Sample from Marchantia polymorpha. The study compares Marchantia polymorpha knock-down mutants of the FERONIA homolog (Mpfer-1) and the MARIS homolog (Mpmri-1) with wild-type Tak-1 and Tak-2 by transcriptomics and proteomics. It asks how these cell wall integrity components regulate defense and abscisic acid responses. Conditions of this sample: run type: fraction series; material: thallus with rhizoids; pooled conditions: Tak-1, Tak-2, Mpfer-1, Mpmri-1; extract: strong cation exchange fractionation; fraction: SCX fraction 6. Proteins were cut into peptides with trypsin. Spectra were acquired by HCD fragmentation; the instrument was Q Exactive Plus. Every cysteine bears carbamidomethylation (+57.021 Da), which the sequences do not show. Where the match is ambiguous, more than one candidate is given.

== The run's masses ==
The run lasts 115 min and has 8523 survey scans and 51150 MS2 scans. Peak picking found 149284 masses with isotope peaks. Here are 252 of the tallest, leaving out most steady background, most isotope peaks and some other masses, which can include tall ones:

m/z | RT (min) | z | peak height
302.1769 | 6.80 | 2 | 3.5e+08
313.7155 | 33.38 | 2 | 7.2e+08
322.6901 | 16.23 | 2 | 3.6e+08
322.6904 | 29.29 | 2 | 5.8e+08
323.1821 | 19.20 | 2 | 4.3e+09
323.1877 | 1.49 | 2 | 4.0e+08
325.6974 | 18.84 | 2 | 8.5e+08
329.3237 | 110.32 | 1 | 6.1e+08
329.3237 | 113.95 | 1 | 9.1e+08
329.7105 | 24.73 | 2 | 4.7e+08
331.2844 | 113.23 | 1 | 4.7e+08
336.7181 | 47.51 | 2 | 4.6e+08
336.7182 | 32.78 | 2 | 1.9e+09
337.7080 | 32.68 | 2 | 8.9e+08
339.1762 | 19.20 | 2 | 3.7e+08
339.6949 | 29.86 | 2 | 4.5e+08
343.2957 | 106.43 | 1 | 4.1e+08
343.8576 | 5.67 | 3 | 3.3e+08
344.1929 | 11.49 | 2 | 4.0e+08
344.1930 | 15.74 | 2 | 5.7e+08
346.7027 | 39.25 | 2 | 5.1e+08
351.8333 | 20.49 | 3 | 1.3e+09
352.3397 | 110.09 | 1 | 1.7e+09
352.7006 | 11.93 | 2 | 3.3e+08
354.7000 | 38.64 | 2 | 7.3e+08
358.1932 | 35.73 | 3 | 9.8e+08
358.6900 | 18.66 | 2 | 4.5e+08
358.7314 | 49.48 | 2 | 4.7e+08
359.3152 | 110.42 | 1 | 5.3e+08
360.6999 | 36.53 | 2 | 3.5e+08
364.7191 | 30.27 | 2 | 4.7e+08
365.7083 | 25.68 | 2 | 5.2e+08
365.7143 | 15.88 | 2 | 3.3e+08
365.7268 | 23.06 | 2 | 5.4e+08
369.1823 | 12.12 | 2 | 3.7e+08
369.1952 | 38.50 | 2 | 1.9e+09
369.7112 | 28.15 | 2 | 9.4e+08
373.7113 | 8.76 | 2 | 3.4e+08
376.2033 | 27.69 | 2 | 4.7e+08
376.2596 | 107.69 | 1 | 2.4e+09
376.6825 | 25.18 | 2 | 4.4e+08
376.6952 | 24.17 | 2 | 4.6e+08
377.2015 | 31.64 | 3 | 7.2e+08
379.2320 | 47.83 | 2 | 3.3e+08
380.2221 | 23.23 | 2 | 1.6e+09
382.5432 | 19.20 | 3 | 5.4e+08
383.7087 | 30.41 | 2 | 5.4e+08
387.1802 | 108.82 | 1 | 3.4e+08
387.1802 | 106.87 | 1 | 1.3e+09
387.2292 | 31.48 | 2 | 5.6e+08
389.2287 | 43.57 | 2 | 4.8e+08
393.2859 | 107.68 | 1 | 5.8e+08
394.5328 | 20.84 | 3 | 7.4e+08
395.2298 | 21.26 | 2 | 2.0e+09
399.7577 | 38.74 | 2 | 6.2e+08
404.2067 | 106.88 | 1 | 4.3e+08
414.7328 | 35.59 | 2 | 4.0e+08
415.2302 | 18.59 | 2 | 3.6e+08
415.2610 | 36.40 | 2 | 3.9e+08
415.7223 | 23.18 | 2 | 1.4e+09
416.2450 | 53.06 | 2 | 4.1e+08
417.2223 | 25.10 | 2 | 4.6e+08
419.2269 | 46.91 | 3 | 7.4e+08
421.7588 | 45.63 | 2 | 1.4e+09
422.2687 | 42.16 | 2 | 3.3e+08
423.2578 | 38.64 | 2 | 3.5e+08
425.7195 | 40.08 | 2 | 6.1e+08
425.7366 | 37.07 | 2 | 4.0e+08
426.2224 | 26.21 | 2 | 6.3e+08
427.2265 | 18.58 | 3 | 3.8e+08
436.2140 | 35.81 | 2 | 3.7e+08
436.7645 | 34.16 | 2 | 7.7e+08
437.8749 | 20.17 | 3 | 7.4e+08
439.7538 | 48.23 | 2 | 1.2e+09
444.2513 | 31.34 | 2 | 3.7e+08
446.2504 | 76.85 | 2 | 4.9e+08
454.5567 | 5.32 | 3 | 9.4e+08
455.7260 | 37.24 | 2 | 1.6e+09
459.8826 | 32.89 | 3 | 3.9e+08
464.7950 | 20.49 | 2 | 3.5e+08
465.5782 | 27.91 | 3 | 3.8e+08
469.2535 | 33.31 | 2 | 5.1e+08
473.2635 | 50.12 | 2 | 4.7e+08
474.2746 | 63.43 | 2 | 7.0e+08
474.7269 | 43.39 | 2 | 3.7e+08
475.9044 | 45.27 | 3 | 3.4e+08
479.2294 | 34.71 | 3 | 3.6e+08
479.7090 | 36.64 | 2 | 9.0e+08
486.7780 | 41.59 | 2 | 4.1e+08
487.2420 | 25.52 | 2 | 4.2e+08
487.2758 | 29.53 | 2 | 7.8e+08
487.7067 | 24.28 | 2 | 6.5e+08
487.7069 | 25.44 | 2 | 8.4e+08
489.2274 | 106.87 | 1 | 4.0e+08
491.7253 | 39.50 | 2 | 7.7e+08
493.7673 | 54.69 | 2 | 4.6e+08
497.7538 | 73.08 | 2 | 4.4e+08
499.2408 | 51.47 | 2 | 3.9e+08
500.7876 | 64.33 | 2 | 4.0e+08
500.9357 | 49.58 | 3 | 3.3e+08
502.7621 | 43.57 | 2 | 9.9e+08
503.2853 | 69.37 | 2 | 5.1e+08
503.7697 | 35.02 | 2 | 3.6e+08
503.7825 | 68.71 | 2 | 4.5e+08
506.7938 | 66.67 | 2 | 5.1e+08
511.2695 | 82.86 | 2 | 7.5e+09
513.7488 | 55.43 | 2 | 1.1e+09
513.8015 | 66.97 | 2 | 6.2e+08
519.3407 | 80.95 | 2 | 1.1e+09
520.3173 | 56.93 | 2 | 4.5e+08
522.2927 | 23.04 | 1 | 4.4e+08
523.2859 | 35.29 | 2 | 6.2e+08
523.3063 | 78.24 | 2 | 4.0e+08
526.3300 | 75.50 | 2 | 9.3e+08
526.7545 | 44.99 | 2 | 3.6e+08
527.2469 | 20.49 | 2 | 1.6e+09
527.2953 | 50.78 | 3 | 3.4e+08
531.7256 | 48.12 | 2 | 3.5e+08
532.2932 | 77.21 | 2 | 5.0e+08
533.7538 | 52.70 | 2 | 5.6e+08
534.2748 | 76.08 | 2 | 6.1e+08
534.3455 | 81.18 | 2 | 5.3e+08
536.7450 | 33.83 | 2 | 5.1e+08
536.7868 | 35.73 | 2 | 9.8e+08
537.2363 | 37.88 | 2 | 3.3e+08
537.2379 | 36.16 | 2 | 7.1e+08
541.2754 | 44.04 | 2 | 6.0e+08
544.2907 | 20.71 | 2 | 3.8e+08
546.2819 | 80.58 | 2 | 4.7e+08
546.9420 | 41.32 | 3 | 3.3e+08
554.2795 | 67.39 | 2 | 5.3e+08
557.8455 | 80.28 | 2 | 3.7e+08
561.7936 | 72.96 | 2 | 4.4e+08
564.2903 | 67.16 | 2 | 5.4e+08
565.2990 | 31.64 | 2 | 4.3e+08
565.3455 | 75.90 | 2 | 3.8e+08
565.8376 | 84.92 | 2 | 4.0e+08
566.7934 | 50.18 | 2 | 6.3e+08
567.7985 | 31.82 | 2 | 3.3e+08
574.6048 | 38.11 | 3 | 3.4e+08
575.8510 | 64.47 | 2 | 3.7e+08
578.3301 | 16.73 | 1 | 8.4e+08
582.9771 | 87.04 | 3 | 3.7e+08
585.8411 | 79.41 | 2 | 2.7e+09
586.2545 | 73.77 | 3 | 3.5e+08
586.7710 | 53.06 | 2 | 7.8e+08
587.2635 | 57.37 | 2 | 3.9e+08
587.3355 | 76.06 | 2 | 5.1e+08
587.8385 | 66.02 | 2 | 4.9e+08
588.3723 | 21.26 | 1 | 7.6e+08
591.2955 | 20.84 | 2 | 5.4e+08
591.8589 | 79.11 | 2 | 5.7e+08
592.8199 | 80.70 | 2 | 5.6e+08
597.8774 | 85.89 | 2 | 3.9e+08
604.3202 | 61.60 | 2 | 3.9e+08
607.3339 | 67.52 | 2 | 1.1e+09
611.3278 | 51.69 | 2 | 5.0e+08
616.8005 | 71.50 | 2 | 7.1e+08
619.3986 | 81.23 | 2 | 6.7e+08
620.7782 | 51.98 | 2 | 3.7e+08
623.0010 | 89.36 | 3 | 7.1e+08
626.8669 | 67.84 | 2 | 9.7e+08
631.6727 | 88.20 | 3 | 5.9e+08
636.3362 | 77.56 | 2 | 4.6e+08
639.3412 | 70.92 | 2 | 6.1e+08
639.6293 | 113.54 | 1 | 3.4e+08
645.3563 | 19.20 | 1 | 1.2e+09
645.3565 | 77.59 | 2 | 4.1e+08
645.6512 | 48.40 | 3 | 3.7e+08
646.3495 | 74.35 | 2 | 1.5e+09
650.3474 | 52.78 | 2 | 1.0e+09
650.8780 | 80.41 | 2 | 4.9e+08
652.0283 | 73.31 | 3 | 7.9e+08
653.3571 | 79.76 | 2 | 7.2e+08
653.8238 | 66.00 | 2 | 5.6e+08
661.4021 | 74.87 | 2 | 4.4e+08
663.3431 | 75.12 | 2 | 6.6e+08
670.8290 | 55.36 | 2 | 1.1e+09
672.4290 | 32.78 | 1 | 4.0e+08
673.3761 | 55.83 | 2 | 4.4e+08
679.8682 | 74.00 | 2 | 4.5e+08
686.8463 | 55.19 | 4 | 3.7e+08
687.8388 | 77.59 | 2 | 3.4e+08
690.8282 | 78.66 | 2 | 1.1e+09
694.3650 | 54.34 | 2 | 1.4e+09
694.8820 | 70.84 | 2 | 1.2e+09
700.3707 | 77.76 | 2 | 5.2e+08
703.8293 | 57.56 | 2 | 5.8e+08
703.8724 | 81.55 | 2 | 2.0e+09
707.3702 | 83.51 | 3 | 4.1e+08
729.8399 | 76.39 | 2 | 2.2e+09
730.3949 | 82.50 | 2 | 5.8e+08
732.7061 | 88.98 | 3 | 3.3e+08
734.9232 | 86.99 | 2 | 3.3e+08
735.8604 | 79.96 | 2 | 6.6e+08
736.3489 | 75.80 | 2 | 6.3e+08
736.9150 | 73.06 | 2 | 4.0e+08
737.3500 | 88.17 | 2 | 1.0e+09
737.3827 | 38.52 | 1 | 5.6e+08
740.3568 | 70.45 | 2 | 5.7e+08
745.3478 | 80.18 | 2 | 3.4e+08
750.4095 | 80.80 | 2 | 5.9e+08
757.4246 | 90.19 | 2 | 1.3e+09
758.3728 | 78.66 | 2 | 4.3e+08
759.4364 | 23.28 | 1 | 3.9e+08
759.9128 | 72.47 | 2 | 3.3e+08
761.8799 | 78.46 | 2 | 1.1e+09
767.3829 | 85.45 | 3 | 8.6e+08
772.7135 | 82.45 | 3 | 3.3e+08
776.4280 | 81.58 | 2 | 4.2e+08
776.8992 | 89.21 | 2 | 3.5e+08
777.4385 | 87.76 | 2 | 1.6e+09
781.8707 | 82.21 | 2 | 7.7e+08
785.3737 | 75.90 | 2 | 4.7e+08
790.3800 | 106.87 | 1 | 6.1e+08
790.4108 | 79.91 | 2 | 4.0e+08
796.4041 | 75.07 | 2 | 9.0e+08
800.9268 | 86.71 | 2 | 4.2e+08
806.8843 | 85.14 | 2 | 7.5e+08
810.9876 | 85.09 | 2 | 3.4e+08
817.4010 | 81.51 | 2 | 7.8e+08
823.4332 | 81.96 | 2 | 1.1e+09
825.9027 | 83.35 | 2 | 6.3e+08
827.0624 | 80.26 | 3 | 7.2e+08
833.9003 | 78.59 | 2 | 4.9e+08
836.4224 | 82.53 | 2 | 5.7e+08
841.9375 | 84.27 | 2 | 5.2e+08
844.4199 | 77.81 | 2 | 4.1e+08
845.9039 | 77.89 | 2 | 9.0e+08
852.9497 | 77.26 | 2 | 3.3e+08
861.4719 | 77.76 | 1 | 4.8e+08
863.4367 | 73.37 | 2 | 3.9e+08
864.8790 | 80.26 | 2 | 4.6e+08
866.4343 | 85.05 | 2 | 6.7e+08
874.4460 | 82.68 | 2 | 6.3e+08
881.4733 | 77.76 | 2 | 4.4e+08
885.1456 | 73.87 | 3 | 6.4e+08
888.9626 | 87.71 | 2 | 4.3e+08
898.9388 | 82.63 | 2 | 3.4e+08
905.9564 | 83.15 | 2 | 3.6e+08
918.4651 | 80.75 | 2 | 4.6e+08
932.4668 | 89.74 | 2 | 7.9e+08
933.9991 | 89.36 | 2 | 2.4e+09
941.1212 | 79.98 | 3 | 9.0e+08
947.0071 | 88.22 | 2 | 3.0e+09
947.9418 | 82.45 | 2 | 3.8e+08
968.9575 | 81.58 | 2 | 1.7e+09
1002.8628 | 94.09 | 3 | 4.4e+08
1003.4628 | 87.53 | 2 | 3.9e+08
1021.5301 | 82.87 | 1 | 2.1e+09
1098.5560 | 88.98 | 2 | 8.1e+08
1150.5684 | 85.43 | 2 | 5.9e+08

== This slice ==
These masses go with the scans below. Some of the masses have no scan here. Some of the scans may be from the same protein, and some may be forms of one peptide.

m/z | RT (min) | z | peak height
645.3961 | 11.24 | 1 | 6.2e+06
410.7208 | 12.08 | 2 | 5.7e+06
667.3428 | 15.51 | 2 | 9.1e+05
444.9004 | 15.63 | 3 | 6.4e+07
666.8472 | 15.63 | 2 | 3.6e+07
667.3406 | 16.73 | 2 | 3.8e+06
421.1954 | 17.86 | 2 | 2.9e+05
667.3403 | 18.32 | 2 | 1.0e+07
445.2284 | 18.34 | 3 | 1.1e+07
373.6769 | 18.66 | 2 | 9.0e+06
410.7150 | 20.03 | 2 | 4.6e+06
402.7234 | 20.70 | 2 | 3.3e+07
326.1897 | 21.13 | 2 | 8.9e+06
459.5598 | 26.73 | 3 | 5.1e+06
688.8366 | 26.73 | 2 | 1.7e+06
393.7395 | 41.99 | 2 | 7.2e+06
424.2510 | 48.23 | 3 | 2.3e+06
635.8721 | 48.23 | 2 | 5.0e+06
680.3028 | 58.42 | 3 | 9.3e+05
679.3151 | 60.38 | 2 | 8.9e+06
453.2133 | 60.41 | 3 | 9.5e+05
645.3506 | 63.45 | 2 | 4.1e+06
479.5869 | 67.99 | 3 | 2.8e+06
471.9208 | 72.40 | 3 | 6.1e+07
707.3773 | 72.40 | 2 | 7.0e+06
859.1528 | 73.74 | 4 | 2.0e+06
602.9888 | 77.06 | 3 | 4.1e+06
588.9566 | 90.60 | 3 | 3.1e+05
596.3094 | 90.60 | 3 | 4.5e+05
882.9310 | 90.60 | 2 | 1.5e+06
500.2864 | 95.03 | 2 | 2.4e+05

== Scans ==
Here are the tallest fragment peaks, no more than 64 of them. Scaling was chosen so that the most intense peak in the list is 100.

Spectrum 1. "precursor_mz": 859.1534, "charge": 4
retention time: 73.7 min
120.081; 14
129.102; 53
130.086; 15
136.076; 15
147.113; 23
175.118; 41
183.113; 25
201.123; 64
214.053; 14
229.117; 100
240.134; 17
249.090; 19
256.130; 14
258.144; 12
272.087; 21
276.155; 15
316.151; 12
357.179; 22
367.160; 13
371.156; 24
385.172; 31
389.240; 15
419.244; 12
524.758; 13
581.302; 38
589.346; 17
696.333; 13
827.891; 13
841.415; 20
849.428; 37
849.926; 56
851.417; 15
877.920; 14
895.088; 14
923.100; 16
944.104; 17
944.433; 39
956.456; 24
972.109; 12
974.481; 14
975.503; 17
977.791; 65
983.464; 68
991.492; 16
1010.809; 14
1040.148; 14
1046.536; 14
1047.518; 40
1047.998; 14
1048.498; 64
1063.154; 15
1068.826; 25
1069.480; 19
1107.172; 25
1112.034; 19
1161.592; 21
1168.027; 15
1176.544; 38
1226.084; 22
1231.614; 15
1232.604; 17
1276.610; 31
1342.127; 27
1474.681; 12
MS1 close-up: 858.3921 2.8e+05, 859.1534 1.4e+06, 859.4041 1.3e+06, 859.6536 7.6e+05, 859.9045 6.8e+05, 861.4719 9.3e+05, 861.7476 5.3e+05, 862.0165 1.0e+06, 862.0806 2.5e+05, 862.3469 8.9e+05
Fragment ions:
  147.113 y1
  276.155 y2
  389.240 y3
  991.492 y8
  1048.498 y9
  524.758 y9^2+
  1161.592 y10
  581.302 y10^2+
  1276.610 y11
  827.891 y14^2+
  983.464 y17^2+
  1047.518 y18^2+
  1112.034 y19^2+
  1176.544 y20^2+
  1226.084 y21^2+
  851.417 y22^3+
  1342.127 y23^2+
  895.088 y23^3+
  944.104 y24^3+
  977.791 y25^3+
  1010.809 y26^3+
  1068.826 y28^3+
  1107.172 y29^3+
  229.117 b2
  316.151 b3
  129.102 y1-18
  130.086 y1-17
  258.144 y2-18
  1168.027 y20-17^2+
  385.172 b4-18
  201.123 a2
  249.090 int TM(ox)
  136.076 Y immonium
  944.433 y24^3+ isotope
Candidates:
* IDSSVTM(ox)MTVEEKPDVTYNDIGGCKEQIEK as its M+1 isotope (75%)
* IDSSVTMM(ox)TVEEKPDVTYNDIGGCKEQIEK as its M+1 isotope (25%)
The site of the modification is ambiguous.
From: AAA+ ATPase domain-containing protein (AXG93_4324s1190, A0A176W1N3)

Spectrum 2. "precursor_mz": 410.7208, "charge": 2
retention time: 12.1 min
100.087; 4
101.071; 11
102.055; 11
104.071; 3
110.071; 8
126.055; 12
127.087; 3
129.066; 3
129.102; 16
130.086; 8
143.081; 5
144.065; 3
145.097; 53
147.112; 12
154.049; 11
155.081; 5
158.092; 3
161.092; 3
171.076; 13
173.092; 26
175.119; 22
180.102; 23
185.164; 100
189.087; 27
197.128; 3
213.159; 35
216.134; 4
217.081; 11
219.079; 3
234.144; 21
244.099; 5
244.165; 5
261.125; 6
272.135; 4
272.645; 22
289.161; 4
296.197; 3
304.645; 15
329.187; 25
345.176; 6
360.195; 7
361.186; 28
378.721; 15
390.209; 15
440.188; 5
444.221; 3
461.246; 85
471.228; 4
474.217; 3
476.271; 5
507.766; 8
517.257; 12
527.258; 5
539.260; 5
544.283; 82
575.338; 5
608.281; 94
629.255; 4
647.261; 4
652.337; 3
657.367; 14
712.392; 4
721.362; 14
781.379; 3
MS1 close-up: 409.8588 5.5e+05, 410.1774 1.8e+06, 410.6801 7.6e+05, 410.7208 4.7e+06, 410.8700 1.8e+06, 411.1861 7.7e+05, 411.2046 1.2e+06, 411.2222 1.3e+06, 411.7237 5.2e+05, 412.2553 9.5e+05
Fragment ions:
  175.119 y1
  289.161 y2
  390.209 y3
  461.246 y4
  608.281 y5
  304.645 y5^2+
  721.362 y6
  361.186 y6^2+
  213.159 b2
  360.195 b3
  158.092 y1-17
  272.135 y2-17
  444.221 y4-17
  544.283 y5-64
  272.645 y5-64^2+
  657.367 y6-64
  329.187 y6-64^2+
  296.197 b3-64
  185.164 a2
  378.721 precursor-64^2+
  145.097 int AT-28
  155.081 int AT-18
  173.092 int AT
  219.079 int M(ox)A
  261.125 int LM(ox)
Candidates:
* VLM(ox)ATNR (50%)
* VIM(ox)ATNR (50%)
I/L variants: identical fragment masses.
From: AAA+ ATPase domain-containing protein (AXG93_4324s1190, A0A176W1N3)

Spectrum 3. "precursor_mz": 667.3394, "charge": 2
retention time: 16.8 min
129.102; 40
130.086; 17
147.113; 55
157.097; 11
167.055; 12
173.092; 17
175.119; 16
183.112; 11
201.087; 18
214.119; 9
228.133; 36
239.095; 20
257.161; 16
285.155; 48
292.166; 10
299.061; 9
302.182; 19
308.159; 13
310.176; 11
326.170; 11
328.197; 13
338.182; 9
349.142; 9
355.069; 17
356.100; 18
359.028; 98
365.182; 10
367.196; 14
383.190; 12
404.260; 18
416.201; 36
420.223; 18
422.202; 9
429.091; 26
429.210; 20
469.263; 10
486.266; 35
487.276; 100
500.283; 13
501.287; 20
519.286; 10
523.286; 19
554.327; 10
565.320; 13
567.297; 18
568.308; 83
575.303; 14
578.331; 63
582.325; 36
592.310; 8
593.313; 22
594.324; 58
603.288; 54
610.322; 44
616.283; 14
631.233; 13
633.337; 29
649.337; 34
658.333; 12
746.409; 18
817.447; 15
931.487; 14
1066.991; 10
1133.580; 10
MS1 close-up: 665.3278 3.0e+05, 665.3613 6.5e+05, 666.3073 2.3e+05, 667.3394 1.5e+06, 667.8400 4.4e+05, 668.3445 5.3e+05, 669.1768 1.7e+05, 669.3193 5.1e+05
Fragment ions:
  175.119 y1
  404.260 y3
  519.286 y4
  633.337 y5
  746.409 y6
  817.447 y7
  931.487 y8
  1133.580 y10
  567.297 y10^2+
  201.087 b2
  501.287 y4-18
  173.092 a2
  658.333 precursor-18^2+
Candidates:
* AETTNALNN(deam)TKR (90%)
From: ATP synthase subunit b', chloroplastic (AXG93_3911s1640, A0A176W4E8)

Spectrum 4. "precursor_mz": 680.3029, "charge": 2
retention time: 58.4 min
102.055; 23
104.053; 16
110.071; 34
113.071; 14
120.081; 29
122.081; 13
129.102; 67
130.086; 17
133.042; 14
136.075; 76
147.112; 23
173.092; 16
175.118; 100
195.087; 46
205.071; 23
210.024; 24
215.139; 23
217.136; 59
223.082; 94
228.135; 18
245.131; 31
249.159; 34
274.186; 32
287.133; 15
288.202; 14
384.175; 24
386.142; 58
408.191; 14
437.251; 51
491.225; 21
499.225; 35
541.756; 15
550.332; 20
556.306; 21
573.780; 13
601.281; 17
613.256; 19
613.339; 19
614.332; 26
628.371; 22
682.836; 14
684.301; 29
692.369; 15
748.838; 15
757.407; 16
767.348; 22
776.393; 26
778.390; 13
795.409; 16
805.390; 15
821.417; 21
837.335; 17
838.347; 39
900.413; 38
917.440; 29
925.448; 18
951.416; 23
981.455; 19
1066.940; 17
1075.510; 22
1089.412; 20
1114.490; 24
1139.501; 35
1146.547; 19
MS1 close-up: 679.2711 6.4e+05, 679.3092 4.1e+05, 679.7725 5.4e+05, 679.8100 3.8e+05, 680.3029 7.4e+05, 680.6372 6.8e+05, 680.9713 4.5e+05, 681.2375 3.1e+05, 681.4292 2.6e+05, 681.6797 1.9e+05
Fragment ions: nothing assigned
Candidates: unassigned

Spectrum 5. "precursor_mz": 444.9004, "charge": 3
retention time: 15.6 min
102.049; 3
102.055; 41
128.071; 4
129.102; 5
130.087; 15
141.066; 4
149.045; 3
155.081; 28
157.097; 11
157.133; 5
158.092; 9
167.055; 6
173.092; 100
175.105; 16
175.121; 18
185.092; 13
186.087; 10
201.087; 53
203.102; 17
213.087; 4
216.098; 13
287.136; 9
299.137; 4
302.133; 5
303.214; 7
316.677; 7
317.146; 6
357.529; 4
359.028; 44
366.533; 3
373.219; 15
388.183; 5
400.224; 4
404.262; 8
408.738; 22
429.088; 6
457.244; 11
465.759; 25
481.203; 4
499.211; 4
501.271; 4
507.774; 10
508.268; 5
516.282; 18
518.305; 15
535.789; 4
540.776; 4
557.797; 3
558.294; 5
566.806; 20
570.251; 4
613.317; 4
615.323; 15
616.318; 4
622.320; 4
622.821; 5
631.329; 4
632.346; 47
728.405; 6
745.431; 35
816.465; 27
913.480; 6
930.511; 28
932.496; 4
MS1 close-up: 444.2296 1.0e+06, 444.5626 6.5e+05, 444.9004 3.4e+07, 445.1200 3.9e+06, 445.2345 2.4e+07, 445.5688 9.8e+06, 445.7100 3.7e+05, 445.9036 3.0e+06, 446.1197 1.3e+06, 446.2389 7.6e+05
Against scan 3, this peptide measures about 0.98 Da lighter. Shared peaks include scan 3's b2, y1 and y3. Shifted by that mass: scan 3's y4 to 518.305, y5 to 632.346, y6 to 745.431, y7 to 816.465, y8 to 930.511.
Fragment ions:
  175.121 y1
  303.214 y2
  404.262 y3
  518.305 y4
  632.346 y5
  316.677 y5^2+
  745.431 y6
  373.219 y6^2+
  816.465 y7
  408.738 y7^2+
  930.511 y8
  465.759 y8^2+
  516.282 y9^2+
  566.806 y10^2+
  631.329 y11^2+
  201.087 b2
  302.133 b3
  158.092 y1-17
  615.323 y5-17
  728.405 y6-17
  400.224 y7-17^2+
  913.480 y8-17
  457.244 y8-17^2+
  507.774 y9-17^2+
  557.797 y10-18^2+
  558.294 y10-17^2+
  622.320 y11-18^2+
  499.211 b5-18
  570.251 b6-18
  173.092 a2
  175.105 int TT-28
  185.092 int TT-18
  186.087 int NA
  203.102 int TT
  216.098 int TN
  287.136 int TNA
  299.137 int TTN-18
  317.146 int TTN
  388.183 int TTNA
  102.055 E immonium
  622.821 y11-18^2+ isotope
Candidates:
* AETTNALNNTKR (99%)
From: ATP synthase subunit b', chloroplastic (AXG93_3911s1640, A0A176W4E8)

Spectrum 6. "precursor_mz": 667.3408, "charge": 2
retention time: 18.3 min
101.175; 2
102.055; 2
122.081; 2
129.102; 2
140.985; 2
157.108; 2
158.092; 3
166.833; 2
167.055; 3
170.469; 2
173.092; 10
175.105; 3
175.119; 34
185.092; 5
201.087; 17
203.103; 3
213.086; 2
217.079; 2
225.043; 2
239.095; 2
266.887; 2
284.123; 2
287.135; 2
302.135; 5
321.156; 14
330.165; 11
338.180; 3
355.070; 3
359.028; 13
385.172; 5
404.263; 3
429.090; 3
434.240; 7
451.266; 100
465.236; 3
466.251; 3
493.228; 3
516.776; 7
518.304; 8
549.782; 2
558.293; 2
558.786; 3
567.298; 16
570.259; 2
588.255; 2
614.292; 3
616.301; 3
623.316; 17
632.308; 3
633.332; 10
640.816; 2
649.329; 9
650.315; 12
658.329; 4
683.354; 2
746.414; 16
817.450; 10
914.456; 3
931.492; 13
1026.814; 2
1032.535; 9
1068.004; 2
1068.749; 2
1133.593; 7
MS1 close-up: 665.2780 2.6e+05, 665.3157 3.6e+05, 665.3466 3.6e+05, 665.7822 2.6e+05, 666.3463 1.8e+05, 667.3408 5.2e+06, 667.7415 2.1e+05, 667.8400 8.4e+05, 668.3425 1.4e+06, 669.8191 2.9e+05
Same precursor as scan 3. A modification may sit on another residue here, which would move the fragments between the two sites. The peaks in common include scan 3's y1, y3, y5, y6, y7, y8, y10 and y10^2+.
Fragment ions:
  175.119 y1
  404.263 y3
  518.304 y4
  633.332 y5
  746.414 y6
  817.450 y7
  931.492 y8
  466.251 y8^2+
  1032.535 y9
  516.776 y9^2+
  1133.593 y10
  567.298 y10^2+
  201.087 b2
  302.135 b3
  588.255 b6
  157.108 y1-18
  158.092 y1-17
  616.301 y5-17
  558.293 y10-18^2+
  558.786 y10-17^2+
  284.123 b3-18
  385.172 b4-18
  173.092 a2
  658.329 precursor-18^2+
  185.092 int TT-18
  203.103 int TT
  287.135 int TNA
  102.055 E immonium
Candidates:
* AETTNALN(deam)NTKR (95%)
From: ATP synthase subunit b', chloroplastic (AXG93_3911s1640, A0A176W4E8)

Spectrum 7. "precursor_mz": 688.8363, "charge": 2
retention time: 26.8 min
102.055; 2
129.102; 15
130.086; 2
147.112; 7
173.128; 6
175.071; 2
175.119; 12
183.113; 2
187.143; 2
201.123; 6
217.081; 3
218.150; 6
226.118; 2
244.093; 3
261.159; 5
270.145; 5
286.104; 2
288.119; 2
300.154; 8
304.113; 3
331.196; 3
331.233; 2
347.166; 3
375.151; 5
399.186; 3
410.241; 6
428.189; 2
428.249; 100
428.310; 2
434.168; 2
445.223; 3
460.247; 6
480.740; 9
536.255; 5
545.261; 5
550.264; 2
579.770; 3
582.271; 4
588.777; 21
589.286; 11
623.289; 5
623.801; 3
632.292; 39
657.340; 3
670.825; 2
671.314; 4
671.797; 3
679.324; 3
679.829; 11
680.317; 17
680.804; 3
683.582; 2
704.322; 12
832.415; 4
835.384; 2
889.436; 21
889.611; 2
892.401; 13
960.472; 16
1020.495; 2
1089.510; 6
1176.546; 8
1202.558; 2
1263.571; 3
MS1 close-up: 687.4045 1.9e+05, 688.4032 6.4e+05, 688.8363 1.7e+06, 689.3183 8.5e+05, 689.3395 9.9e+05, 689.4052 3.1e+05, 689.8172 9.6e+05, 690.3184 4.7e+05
Fragment ions:
  175.119 y1
  347.166 y3
  460.247 y4
  704.322 y6
  832.415 y7
  889.436 y8
  445.223 y8^2+
  960.472 y9
  480.740 y9^2+
  1089.510 y10
  1176.546 y11
  588.777 y11^2+
  1263.571 y12
  632.292 y12^2+
  201.123 b2
  1202.558 b12
  536.255 y10-18^2+
  579.770 y11-18^2+
  623.289 y12-18^2+
  183.113 b2-18
  270.145 b3-18
  399.186 b4-18
  173.128 a2
  679.829 precursor-18^2+
  680.317 precursor-17^2+
  175.071 int SS
  217.081 int SE
  286.104 int SSE-18
  288.119 int SEA
  300.154 int ELG
  304.113 int SSE
  375.151 int SSEA
  102.055 E immonium
Candidates:
* ISSEAGKDELGDR (99%)
From: Tr-type G domain-containing protein (AXG93_1054s1550, A0A176WMT1)

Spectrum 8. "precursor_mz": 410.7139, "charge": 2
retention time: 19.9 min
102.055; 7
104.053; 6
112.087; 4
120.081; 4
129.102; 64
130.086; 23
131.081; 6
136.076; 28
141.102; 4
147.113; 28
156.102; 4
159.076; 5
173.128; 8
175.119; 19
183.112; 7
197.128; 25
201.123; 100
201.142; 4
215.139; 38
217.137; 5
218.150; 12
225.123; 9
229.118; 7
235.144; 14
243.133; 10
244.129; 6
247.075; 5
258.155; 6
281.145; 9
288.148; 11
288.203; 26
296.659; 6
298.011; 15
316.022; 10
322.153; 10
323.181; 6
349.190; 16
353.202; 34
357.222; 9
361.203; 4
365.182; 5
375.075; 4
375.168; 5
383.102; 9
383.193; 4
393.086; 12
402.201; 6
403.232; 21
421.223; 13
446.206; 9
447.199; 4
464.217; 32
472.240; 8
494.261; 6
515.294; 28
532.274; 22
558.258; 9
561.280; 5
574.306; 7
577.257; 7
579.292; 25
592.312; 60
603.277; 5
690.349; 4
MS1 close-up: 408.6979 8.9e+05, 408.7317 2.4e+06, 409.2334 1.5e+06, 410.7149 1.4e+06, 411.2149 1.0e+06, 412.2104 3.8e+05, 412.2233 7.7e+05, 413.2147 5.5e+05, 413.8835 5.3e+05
Fragment ions:
  147.113 y1
  218.150 y2
  349.190 y3
  464.217 y4
  592.312 y5
  296.659 y5^2+
  353.202 y6^2+
  229.118 b2
  472.240 b4
  603.277 b5
  129.102 y1-18
  130.086 y1-17
  446.206 y4-18
  574.306 y5-18
  288.148 y5-17^2+
  201.123 a2
  402.201 precursor-17^2+
  244.129 int KD
  247.075 int DM
  375.168 int KDM
  104.053 M immonium
Candidates:
* DIKDMAK (99%)
From: AAA+ ATPase domain-containing protein (AXG93_4324s1190, A0A176W1N3)

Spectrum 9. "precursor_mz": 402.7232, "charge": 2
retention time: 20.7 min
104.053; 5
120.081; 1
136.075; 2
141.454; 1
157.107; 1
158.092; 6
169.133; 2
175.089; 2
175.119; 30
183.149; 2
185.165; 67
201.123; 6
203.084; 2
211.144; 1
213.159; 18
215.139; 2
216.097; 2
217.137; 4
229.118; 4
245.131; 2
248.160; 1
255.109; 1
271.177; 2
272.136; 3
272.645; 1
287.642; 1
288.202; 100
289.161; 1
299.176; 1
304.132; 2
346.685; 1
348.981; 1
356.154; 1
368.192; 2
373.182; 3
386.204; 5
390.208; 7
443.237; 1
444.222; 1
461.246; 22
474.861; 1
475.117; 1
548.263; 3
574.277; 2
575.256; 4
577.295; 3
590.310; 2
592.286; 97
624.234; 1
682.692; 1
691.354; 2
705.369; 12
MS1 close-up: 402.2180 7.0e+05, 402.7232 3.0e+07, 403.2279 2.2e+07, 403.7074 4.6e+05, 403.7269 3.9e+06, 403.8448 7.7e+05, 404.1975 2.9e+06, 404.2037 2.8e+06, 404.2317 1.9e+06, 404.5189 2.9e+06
Fragment ions:
  175.119 y1
  289.161 y2
  390.208 y3
  461.246 y4
  592.286 y5
  705.369 y6
  213.159 b2
  157.107 y1-18
  158.092 y1-17
  272.136 y2-17
  373.182 y3-17
  443.237 y4-18
  444.222 y4-17
  574.277 y5-18
  575.256 y5-17
  287.642 y5-18^2+
  185.165 a2
  175.089 int MA-28
  203.084 int MA
  216.097 int TN
  217.137 int LM-28
  245.131 int LM
  304.132 int MAT
  104.053 M immonium
Candidates:
* VLMATNR (50%)
* VIMATNR (50%)
I/L variants: identical fragment masses.
From: AAA+ ATPase domain-containing protein (AXG93_4324s1190, A0A176W1N3)

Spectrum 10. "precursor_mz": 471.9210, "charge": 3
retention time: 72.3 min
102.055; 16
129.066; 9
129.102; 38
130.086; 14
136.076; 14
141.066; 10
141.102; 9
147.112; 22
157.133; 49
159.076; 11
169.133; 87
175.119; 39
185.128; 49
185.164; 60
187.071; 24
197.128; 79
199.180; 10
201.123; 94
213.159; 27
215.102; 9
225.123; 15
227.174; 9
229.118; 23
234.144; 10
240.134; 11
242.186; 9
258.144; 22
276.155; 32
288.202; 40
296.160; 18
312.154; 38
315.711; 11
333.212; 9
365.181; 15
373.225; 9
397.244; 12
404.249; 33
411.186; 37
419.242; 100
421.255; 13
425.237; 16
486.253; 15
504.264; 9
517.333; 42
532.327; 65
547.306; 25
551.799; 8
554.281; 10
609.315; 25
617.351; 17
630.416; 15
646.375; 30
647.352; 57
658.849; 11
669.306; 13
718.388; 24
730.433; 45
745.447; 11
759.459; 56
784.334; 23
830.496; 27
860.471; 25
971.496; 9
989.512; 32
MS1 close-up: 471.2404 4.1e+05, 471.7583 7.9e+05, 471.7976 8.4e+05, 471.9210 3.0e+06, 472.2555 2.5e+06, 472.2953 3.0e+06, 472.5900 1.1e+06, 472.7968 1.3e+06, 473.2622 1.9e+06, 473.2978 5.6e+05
Fragment ions:
  147.112 y1
  276.155 y2
  404.249 y3
  517.333 y4
  630.416 y5
  315.711 y5^2+
  745.447 y6
  373.225 y6^2+
  860.471 y7
  989.512 y8
  551.799 y9^2+
  609.315 y10^2+
  658.849 y11^2+
  197.128 b2
  312.154 b3
  425.237 b4
  554.281 b5
  669.306 b6
  784.334 b7
  129.102 y1-18
  130.086 y1-17
  258.144 y2-18
  971.496 y8-18
  486.253 y8-18^2+
  169.133 a2
  397.244 a4
  102.055 E immonium
Candidates:
* PVDIEDDLLKEK (99%)
From: AAA+ ATPase domain-containing protein (AXG93_4324s1190, A0A176W1N3)
Looks chimeric with: LALVDVVSK [z=2] - b2 185.128, y2 234.144, y3 333.212, y5 547.306, y6 646.375, y7 759.459, y8 830.496

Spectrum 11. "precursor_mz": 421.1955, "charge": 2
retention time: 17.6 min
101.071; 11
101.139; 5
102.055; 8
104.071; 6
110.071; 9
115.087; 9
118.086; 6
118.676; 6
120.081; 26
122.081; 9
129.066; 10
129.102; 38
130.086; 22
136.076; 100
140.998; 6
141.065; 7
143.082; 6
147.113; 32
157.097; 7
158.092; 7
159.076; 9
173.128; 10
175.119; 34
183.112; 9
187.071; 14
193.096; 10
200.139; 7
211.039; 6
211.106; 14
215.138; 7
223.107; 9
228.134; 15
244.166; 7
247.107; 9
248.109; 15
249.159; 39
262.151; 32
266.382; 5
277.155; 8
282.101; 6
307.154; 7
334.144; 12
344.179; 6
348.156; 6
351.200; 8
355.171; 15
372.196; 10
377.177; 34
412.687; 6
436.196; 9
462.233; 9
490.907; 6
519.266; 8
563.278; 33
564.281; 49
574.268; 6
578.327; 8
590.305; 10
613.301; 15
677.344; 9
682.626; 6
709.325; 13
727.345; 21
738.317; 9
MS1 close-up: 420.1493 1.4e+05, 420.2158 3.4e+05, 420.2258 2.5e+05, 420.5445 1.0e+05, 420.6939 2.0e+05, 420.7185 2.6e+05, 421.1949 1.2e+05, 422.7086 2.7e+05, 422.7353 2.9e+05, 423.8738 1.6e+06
Fragment ions: nothing assigned
Candidates: none found

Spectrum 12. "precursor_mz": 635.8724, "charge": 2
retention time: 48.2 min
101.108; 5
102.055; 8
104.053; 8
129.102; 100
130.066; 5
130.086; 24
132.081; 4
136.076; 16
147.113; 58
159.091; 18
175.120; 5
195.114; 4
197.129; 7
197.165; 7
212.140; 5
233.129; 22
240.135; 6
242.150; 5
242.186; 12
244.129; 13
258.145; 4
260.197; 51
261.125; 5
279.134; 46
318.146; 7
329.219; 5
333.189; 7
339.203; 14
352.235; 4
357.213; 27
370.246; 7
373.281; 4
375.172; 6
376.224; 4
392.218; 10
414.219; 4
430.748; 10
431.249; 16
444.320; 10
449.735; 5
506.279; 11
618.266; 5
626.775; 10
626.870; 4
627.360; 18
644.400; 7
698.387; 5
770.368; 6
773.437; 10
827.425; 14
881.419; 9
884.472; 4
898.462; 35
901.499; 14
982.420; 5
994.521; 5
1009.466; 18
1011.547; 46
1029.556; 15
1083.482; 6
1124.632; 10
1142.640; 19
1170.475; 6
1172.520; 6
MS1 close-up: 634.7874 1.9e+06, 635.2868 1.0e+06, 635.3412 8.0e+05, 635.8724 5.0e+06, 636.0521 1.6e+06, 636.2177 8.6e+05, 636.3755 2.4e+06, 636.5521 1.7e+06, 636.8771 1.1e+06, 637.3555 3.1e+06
Fragment ions:
  147.113 y1
  260.197 y2
  373.281 y3
  444.320 y4
  644.400 y6
  773.437 y7
  901.499 y8
  1029.556 y9
  1142.640 y10
  242.186 b2
  370.246 b3
  698.387 b6
  827.425 b7
  414.219 b7^2+
  898.462 b8
  449.735 b8^2+
  1011.547 b9
  506.279 b9^2+
  1124.632 b10
  129.102 y1-18
  130.086 y1-17
  884.472 y8-17
  352.235 b3-18
  994.521 b9-17
  101.108 a1
  626.870 precursor-18^2+
  627.360 precursor-17^2+
  242.150 int LQ
  102.055 E immonium
Candidates:
* KLQQEAEAIIK (99%)
From: ATP synthase subunit b', chloroplastic (AXG93_3911s1640, A0A176W4E8)

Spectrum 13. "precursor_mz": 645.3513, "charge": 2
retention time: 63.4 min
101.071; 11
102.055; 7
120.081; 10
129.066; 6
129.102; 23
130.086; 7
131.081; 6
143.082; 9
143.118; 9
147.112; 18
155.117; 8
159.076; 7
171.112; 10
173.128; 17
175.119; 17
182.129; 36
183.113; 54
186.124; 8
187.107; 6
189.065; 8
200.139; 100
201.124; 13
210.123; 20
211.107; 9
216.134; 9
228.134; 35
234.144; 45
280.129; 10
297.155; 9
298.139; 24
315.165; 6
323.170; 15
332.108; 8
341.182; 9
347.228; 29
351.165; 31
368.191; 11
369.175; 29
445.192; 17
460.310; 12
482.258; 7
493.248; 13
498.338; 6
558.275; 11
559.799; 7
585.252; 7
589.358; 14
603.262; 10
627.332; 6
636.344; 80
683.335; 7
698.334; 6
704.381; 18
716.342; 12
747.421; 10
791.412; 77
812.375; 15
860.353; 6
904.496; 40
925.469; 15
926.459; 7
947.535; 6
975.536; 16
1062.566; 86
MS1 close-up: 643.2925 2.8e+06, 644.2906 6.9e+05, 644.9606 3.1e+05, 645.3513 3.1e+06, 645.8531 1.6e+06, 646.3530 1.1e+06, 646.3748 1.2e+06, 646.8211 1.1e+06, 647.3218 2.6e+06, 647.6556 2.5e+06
Fragment ions:
  147.112 y1
  234.144 y2
  347.228 y3
  460.310 y4
  589.358 y5
  704.381 y6
  791.412 y7
  904.496 y8
  975.536 y9
  1062.566 y10
  228.134 b2
  315.165 b3
  129.102 y1-18
  130.086 y1-17
  216.134 y2-18
  210.123 b2-18
  211.107 b2-17
  297.155 b3-18
  298.139 b3-17
  368.191 b4-18
  369.175 b4-17
  482.258 b5-17
  683.335 b7-18
  812.375 b8-18
  925.469 b9-18
  101.071 a1
  200.139 a2
  636.344 precursor-18^2+
  131.081 int SA-28
  159.076 int SA
  173.128 int LS-28
  183.113 int LS-18
  187.107 int VS
  201.124 int LS
  332.108 int SDE
  445.192 int LSDE
  102.055 E immonium
Candidates:
* QVSALSDEIISK (99%)
From: ATP synthase subunit b', chloroplastic (AXG93_3911s1640, A0A176W4E8)

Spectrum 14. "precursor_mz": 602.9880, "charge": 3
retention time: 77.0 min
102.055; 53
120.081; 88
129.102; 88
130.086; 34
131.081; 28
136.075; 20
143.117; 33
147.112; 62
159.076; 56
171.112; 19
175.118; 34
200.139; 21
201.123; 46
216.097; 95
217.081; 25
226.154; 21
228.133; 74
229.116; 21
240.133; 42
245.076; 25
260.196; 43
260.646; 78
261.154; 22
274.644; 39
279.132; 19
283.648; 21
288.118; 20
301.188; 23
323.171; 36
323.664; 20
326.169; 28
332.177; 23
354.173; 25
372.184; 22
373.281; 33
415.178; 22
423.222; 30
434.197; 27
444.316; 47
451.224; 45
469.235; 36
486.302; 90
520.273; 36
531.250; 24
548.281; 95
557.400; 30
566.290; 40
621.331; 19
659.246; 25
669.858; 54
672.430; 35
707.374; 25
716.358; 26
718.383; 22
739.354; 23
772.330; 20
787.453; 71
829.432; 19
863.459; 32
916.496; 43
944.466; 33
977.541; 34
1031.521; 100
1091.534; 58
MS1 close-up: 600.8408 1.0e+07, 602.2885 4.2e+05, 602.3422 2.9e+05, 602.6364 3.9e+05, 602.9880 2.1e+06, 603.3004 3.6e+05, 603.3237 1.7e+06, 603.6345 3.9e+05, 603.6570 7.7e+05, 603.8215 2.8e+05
Fragment ions:
  147.112 y1
  260.196 y2
  373.281 y3
  444.316 y4
  557.400 y5
  672.430 y6
  787.453 y7
  916.496 y8
  1031.521 y9
  621.331 y11^2+
  669.858 y12^2+
  718.383 y13^2+
  372.184 b3
  469.235 b4
  566.290 b5
  283.648 b5^2+
  332.177 b6^2+
  129.102 y1-18
  130.086 y1-17
  240.133 b2-18
  354.173 b3-18
  451.224 b4-18
  548.281 b5-18
  274.644 b5-18^2+
  323.171 b6-18^2+
  323.664 b6-17^2+
  102.055 a1
  201.123 int LD-28
  217.081 int DE-28
  229.116 int LD
  245.076 int DE
  326.169 int PLD
  415.178 int DDIA
  423.222 int PPLD
  520.273 int PPPLD
Candidates:
* EKNPPPLDEDDIALLK (99%)
From: AAA+ ATPase domain-containing protein (AXG93_4324s1190, A0A176W1N3)
Looks chimeric with: TGGLADTVFDIDDPKNK [z=3] - b2 159.076, b3 216.097, y2 261.154, y4 486.302, y6 716.358, y7 829.432, y8 944.466, y9 1091.534

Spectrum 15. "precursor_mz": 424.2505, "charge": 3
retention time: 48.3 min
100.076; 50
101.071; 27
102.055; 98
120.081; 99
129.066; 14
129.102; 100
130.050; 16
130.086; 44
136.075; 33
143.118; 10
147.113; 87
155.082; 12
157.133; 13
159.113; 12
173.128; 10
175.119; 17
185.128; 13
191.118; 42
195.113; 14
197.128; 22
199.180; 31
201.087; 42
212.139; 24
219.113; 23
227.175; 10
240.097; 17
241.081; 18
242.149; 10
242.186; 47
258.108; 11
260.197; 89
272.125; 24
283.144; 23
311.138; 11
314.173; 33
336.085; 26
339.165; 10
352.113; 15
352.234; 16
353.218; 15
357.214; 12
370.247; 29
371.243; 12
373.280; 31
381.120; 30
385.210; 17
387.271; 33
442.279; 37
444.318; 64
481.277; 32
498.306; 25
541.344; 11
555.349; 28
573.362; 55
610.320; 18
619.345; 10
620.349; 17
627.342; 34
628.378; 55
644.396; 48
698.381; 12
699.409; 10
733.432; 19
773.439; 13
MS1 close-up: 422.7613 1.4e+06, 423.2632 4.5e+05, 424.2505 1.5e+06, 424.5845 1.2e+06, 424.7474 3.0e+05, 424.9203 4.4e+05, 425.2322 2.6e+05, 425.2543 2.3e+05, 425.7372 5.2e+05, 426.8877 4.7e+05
The same neutral mass as scan 12, in a different charge state and at about the same time. Shared peaks include that scan's b3, b6, y1, y2, y3, y4, y6 and y7.
Fragment ions:
  147.113 y1
  260.197 y2
  373.280 y3
  444.318 y4
  573.362 y5
  644.396 y6
  773.439 y7
  242.186 b2
  370.247 b3
  498.306 b4
  627.342 b5
  314.173 b5^2+
  698.381 b6
  129.102 y1-18
  130.086 y1-17
  555.349 y5-18
  352.234 b3-18
  353.218 b3-17
  481.277 b4-17
  610.320 b5-17
  272.125 int AEA
  385.210 int AEAI
  101.071 Q immonium
  102.055 E immonium
Candidates:
* KLQQEAEAIIK (99%)
From: ATP synthase subunit b', chloroplastic (AXG93_3911s1640, A0A176W4E8)

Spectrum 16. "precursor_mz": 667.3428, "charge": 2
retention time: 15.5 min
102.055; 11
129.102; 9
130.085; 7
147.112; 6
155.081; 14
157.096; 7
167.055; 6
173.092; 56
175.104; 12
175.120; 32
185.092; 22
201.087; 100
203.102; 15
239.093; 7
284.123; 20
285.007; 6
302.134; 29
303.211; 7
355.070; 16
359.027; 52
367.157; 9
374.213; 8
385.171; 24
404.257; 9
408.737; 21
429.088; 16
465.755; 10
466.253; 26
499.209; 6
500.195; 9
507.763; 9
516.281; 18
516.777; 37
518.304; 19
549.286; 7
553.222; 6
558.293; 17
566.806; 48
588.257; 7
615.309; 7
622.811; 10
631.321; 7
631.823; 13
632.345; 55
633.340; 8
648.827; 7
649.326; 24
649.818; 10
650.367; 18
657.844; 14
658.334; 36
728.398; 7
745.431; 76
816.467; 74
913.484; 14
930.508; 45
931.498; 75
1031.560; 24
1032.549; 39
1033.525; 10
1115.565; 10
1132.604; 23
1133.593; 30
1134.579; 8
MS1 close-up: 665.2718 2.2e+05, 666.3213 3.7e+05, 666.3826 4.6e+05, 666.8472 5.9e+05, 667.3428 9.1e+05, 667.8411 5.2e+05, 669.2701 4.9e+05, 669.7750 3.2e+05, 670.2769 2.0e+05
Fragment ions:
  175.120 y1
  303.211 y2
  404.257 y3
  518.304 y4
  632.345 y5
  745.431 y6
  816.467 y7
  408.737 y7^2+
  930.508 y8
  465.755 y8^2+
  1031.560 y9
  516.281 y9^2+
  1132.604 y10
  566.806 y10^2+
  631.321 y11^2+
  201.087 b2
  302.134 b3
  588.257 b6
  728.398 y6-17
  913.484 y8-17
  507.763 y9-17^2+
  558.293 y10-17^2+
  622.811 y11-17^2+
  284.123 b3-18
  385.171 b4-18
  499.209 b5-18
  500.195 b5-17
  173.092 a2
  657.844 precursor-18^2+
  658.334 precursor-17^2+
  185.092 int TT-18
  203.102 int TT
  102.055 E immonium
  466.253 y8^2+ isotope
  631.823 y11^2+ isotope
Candidates:
* AETTNALNNTKR as its M+1 isotope (90%)
From: ATP synthase subunit b', chloroplastic (AXG93_3911s1640, A0A176W4E8)

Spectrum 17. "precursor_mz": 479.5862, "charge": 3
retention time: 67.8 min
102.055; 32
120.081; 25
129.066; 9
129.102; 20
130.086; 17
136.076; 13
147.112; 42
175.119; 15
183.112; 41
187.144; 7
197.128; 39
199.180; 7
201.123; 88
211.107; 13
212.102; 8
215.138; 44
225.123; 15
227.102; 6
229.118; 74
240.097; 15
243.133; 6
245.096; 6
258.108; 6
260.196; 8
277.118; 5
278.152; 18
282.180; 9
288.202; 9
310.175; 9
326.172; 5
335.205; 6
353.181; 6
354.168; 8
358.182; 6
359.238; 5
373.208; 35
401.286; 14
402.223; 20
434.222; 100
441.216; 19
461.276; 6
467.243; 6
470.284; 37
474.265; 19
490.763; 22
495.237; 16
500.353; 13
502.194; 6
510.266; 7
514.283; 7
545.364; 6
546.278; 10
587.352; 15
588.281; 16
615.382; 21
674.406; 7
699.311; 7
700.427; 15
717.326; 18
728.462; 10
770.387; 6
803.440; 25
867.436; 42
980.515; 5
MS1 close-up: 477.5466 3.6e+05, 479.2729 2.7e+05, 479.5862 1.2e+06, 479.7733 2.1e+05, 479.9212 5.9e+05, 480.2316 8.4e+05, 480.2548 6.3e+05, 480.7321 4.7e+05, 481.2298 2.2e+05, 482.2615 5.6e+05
Fragment ions:
  147.112 y1
  373.208 y3
  510.266 y4
  770.387 y6
  867.436 y7
  434.222 y7^2+
  980.515 y8
  490.763 y8^2+
  229.118 b2
  129.102 y1-18
  130.086 y1-17
  803.440 y7-64
  402.223 y7-64^2+
  546.278 y9-18^2+
  211.107 b2-18
  310.175 b3-18
  102.055 a1
  201.123 a2
  215.138 int EL-28
  225.123 int EL-18
  227.102 int PE
  243.133 int EL
  245.096 int PM(ox)
  495.237 int PM(ox)LH
Candidates:
* EVVELPM(ox)LHPEK (99%)
From: AAA+ ATPase domain-containing protein (AXG93_4324s1190, A0A176W1N3)

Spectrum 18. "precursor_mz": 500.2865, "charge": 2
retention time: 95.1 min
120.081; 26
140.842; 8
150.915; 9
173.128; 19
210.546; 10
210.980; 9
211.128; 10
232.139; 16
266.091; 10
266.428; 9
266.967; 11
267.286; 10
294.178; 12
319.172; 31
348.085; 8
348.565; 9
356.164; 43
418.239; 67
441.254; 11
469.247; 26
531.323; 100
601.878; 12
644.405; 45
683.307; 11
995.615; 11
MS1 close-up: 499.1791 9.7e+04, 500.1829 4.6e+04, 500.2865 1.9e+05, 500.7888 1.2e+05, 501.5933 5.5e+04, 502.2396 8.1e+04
Fragment ions: nothing assigned
Candidates: not identified

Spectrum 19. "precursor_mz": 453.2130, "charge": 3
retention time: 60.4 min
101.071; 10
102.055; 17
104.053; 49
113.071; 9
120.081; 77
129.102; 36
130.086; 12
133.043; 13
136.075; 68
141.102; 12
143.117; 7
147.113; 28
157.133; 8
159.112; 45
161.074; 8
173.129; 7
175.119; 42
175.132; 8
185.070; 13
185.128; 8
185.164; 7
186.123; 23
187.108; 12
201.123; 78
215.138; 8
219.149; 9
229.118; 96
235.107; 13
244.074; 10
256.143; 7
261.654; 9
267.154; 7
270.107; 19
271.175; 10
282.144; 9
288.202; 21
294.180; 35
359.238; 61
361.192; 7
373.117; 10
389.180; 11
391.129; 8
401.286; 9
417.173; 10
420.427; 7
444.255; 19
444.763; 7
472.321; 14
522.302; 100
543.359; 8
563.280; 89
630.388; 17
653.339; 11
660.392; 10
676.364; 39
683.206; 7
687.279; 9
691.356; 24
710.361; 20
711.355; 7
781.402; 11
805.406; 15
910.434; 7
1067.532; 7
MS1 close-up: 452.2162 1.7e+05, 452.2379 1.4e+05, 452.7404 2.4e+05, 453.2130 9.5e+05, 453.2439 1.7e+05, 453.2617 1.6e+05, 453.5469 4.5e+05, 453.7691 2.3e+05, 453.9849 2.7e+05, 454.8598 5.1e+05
Fragment ions:
  175.119 y1
  288.202 y2
  359.238 y3
  522.302 y4
  261.654 y4^2+
  653.339 y5
  710.361 y6
  781.402 y7
  910.434 y8
  187.108 b2
  271.175 y2-17
  687.279 b7-18
  159.112 a2
  373.117 int CTE-18
  391.129 int CTE
  102.055 E immonium
  104.053 M immonium
  133.043 C(cam) immonium
  136.075 Y immonium
Candidates:
* SVCTEAGMYAIR (99%)
From: AAA+ ATPase domain-containing protein (AXG93_4324s1190, A0A176W1N3)

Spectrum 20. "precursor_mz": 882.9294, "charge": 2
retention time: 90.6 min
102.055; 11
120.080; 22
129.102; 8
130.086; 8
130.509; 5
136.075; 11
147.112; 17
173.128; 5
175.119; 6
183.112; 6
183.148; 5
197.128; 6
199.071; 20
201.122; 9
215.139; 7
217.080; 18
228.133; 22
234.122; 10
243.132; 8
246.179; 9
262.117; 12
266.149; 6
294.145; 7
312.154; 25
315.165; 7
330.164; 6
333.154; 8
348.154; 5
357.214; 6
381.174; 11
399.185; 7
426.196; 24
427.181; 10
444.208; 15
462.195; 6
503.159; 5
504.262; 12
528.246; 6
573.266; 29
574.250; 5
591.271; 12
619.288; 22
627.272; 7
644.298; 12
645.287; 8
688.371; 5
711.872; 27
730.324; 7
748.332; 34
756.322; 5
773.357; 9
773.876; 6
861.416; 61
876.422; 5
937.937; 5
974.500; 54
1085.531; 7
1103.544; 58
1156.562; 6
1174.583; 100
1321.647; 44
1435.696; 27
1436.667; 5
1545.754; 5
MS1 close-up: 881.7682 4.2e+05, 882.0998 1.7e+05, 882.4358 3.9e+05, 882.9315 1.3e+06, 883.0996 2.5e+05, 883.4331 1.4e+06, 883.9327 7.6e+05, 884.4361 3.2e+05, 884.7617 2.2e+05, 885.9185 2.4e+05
Fragment ions:
  147.112 y1
  246.179 y2
  504.262 y4
  619.288 y5
  748.332 y6
  861.416 y7
  974.500 y8
  1103.544 y9
  1174.583 y10
  1321.647 y11
  1435.696 y12
  217.080 b2
  330.164 b3
  444.208 b4
  591.271 b5
  129.102 y1-18
  130.086 y1-17
  357.214 y3-18
  730.324 y6-18
  1085.531 y9-18
  1156.562 y10-18
  199.071 b2-18
  312.154 b3-18
  426.196 b4-18
  427.181 b4-17
  573.266 b5-18
  574.250 b5-17
  644.298 b6-18
  645.287 b6-17
  102.055 a1
  173.128 int SL-28
  183.112 int SL-18
  201.122 int SL
  215.139 int EI-28
  228.133 int LN
  234.122 int NF-28
  243.132 int EI
  262.117 int NF
  315.165 int SLN
  333.154 int NFA
  348.154 int FAE
  462.195 int NFAE
  503.159 int EDEE
  120.080 F immonium
Candidates:
* ESLNFAEILEDEEVK (99%)
From: Tr-type G domain-containing protein (AXG93_1054s1550, A0A176WMT1)

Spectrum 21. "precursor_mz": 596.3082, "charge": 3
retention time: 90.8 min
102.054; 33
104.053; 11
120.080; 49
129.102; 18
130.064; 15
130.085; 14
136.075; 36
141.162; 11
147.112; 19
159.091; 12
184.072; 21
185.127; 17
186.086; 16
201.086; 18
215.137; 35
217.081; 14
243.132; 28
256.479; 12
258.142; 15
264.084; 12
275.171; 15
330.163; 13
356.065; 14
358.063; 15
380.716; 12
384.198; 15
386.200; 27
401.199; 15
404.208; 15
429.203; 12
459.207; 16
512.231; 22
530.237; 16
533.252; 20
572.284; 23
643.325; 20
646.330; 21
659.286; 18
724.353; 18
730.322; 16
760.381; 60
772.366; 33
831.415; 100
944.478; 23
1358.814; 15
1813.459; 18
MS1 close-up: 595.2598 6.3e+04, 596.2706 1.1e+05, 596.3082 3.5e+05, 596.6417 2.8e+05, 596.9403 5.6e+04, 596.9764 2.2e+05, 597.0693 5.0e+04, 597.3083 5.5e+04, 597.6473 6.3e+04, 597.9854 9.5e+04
Fragment ions:
  147.112 y1
  275.171 y2
  404.208 y3
  533.252 y4
  646.330 y5
  760.381 y6
  831.415 y7
  243.132 b2
  330.163 b3
  459.207 b4
  572.284 b5
  643.325 b6
  772.366 b7
  129.102 y1-18
  130.085 y1-17
  258.142 y2-17
  386.200 y3-18
  215.137 a2
  185.127 int LA
  186.086 int AN
  201.086 int AE
  217.081 int ES
  401.199 int SELA
  102.054 E immonium
Candidates:
* IESELAEALANLEEQK (99%)
From: ATP synthase subunit b', chloroplastic (AXG93_3911s1640, A0A176W4E8)

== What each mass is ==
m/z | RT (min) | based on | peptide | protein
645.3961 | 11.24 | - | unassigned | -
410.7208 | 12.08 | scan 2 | VLM(ox)ATNR (I or L uncertain) | AAA+ ATPase domain-containing protein (A0A176W1N3)
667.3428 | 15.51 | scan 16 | AETTNALNNTKR as its M+1 isotope | ATP synthase subunit b', chloroplastic (A0A176W4E8)
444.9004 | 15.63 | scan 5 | AETTNALNNTKR | ATP synthase subunit b', chloroplastic (A0A176W4E8)
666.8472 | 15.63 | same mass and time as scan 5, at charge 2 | AETTNALNNTKR | ATP synthase subunit b', chloroplastic (A0A176W4E8)
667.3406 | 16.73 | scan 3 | AETTNALNN(deam)TKR | ATP synthase subunit b', chloroplastic (A0A176W4E8)
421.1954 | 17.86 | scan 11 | unassigned | -
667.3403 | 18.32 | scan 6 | AETTNALN(deam)NTKR | ATP synthase subunit b', chloroplastic (A0A176W4E8)
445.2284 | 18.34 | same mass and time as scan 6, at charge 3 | AETTNALN(deam)NTKR | ATP synthase subunit b', chloroplastic (A0A176W4E8)
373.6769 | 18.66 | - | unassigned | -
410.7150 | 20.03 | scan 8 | DIKDMAK | AAA+ ATPase domain-containing protein (A0A176W1N3)
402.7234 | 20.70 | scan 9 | VLMATNR (I or L uncertain) | AAA+ ATPase domain-containing protein (A0A176W1N3)
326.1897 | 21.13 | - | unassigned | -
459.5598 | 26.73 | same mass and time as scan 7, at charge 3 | ISSEAGKDELGDR | Tr-type G domain-containing protein (A0A176WMT1)
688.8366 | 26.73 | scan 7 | ISSEAGKDELGDR | Tr-type G domain-containing protein (A0A176WMT1)
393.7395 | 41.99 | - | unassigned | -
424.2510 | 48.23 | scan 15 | KLQQEAEAIIK | ATP synthase subunit b', chloroplastic (A0A176W4E8)
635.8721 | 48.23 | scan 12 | KLQQEAEAIIK | ATP synthase subunit b', chloroplastic (A0A176W4E8)
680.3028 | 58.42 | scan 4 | unassigned | -
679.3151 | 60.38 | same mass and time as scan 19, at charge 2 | SVCTEAGMYAIR | AAA+ ATPase domain-containing protein (A0A176W1N3)
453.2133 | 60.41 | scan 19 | SVCTEAGMYAIR | AAA+ ATPase domain-containing protein (A0A176W1N3)
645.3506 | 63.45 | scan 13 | QVSALSDEIISK | ATP synthase subunit b', chloroplastic (A0A176W4E8)
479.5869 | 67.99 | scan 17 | EVVELPM(ox)LHPEK | AAA+ ATPase domain-containing protein (A0A176W1N3)
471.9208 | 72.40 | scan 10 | PVDIEDDLLKEK | AAA+ ATPase domain-containing protein (A0A176W1N3)
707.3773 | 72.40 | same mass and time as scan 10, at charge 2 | PVDIEDDLLKEK | AAA+ ATPase domain-containing protein (A0A176W1N3)
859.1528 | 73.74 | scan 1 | IDSSVTM(ox)MTVEEKPDVTYNDIGGCKEQIEK as its M+1 isotope (site uncertain) | AAA+ ATPase domain-containing protein (A0A176W1N3)
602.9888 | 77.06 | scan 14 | EKNPPPLDEDDIALLK | AAA+ ATPase domain-containing protein (A0A176W1N3)
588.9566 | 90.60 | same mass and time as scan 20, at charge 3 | ESLNFAEILEDEEVK | Tr-type G domain-containing protein (A0A176WMT1)
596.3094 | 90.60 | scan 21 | IESELAEALANLEEQK | ATP synthase subunit b', chloroplastic (A0A176W4E8)
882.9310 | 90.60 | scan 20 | ESLNFAEILEDEEVK | Tr-type G domain-containing protein (A0A176WMT1)
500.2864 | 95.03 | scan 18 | unassigned | -

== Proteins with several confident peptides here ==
- Scans 1, 2, 8, 9, 10, 14, 17 and 19: 7 peptides of AAA+ ATPase domain-containing protein (AXG93_4324s1190, A0A176W1N3). These scans cover residues 2-27, 44-50, 150-179, 182-193, 310-316 and 380-391 of its 426 residues.
- Scans 3, 5, 6, 12, 13, 15, 16 and 21: 4 peptides of ATP synthase subunit b', chloroplastic (AXG93_3911s1640, A0A176W4E8). These scans cover residues 244-254, 258-269, 286-301 and 311-322 of its 328 residues.
- Scans 7 and 20: 2 peptides of Tr-type G domain-containing protein (AXG93_1054s1550, A0A176WMT1). These scans cover residues 105-117 and 130-144 of its 683 residues.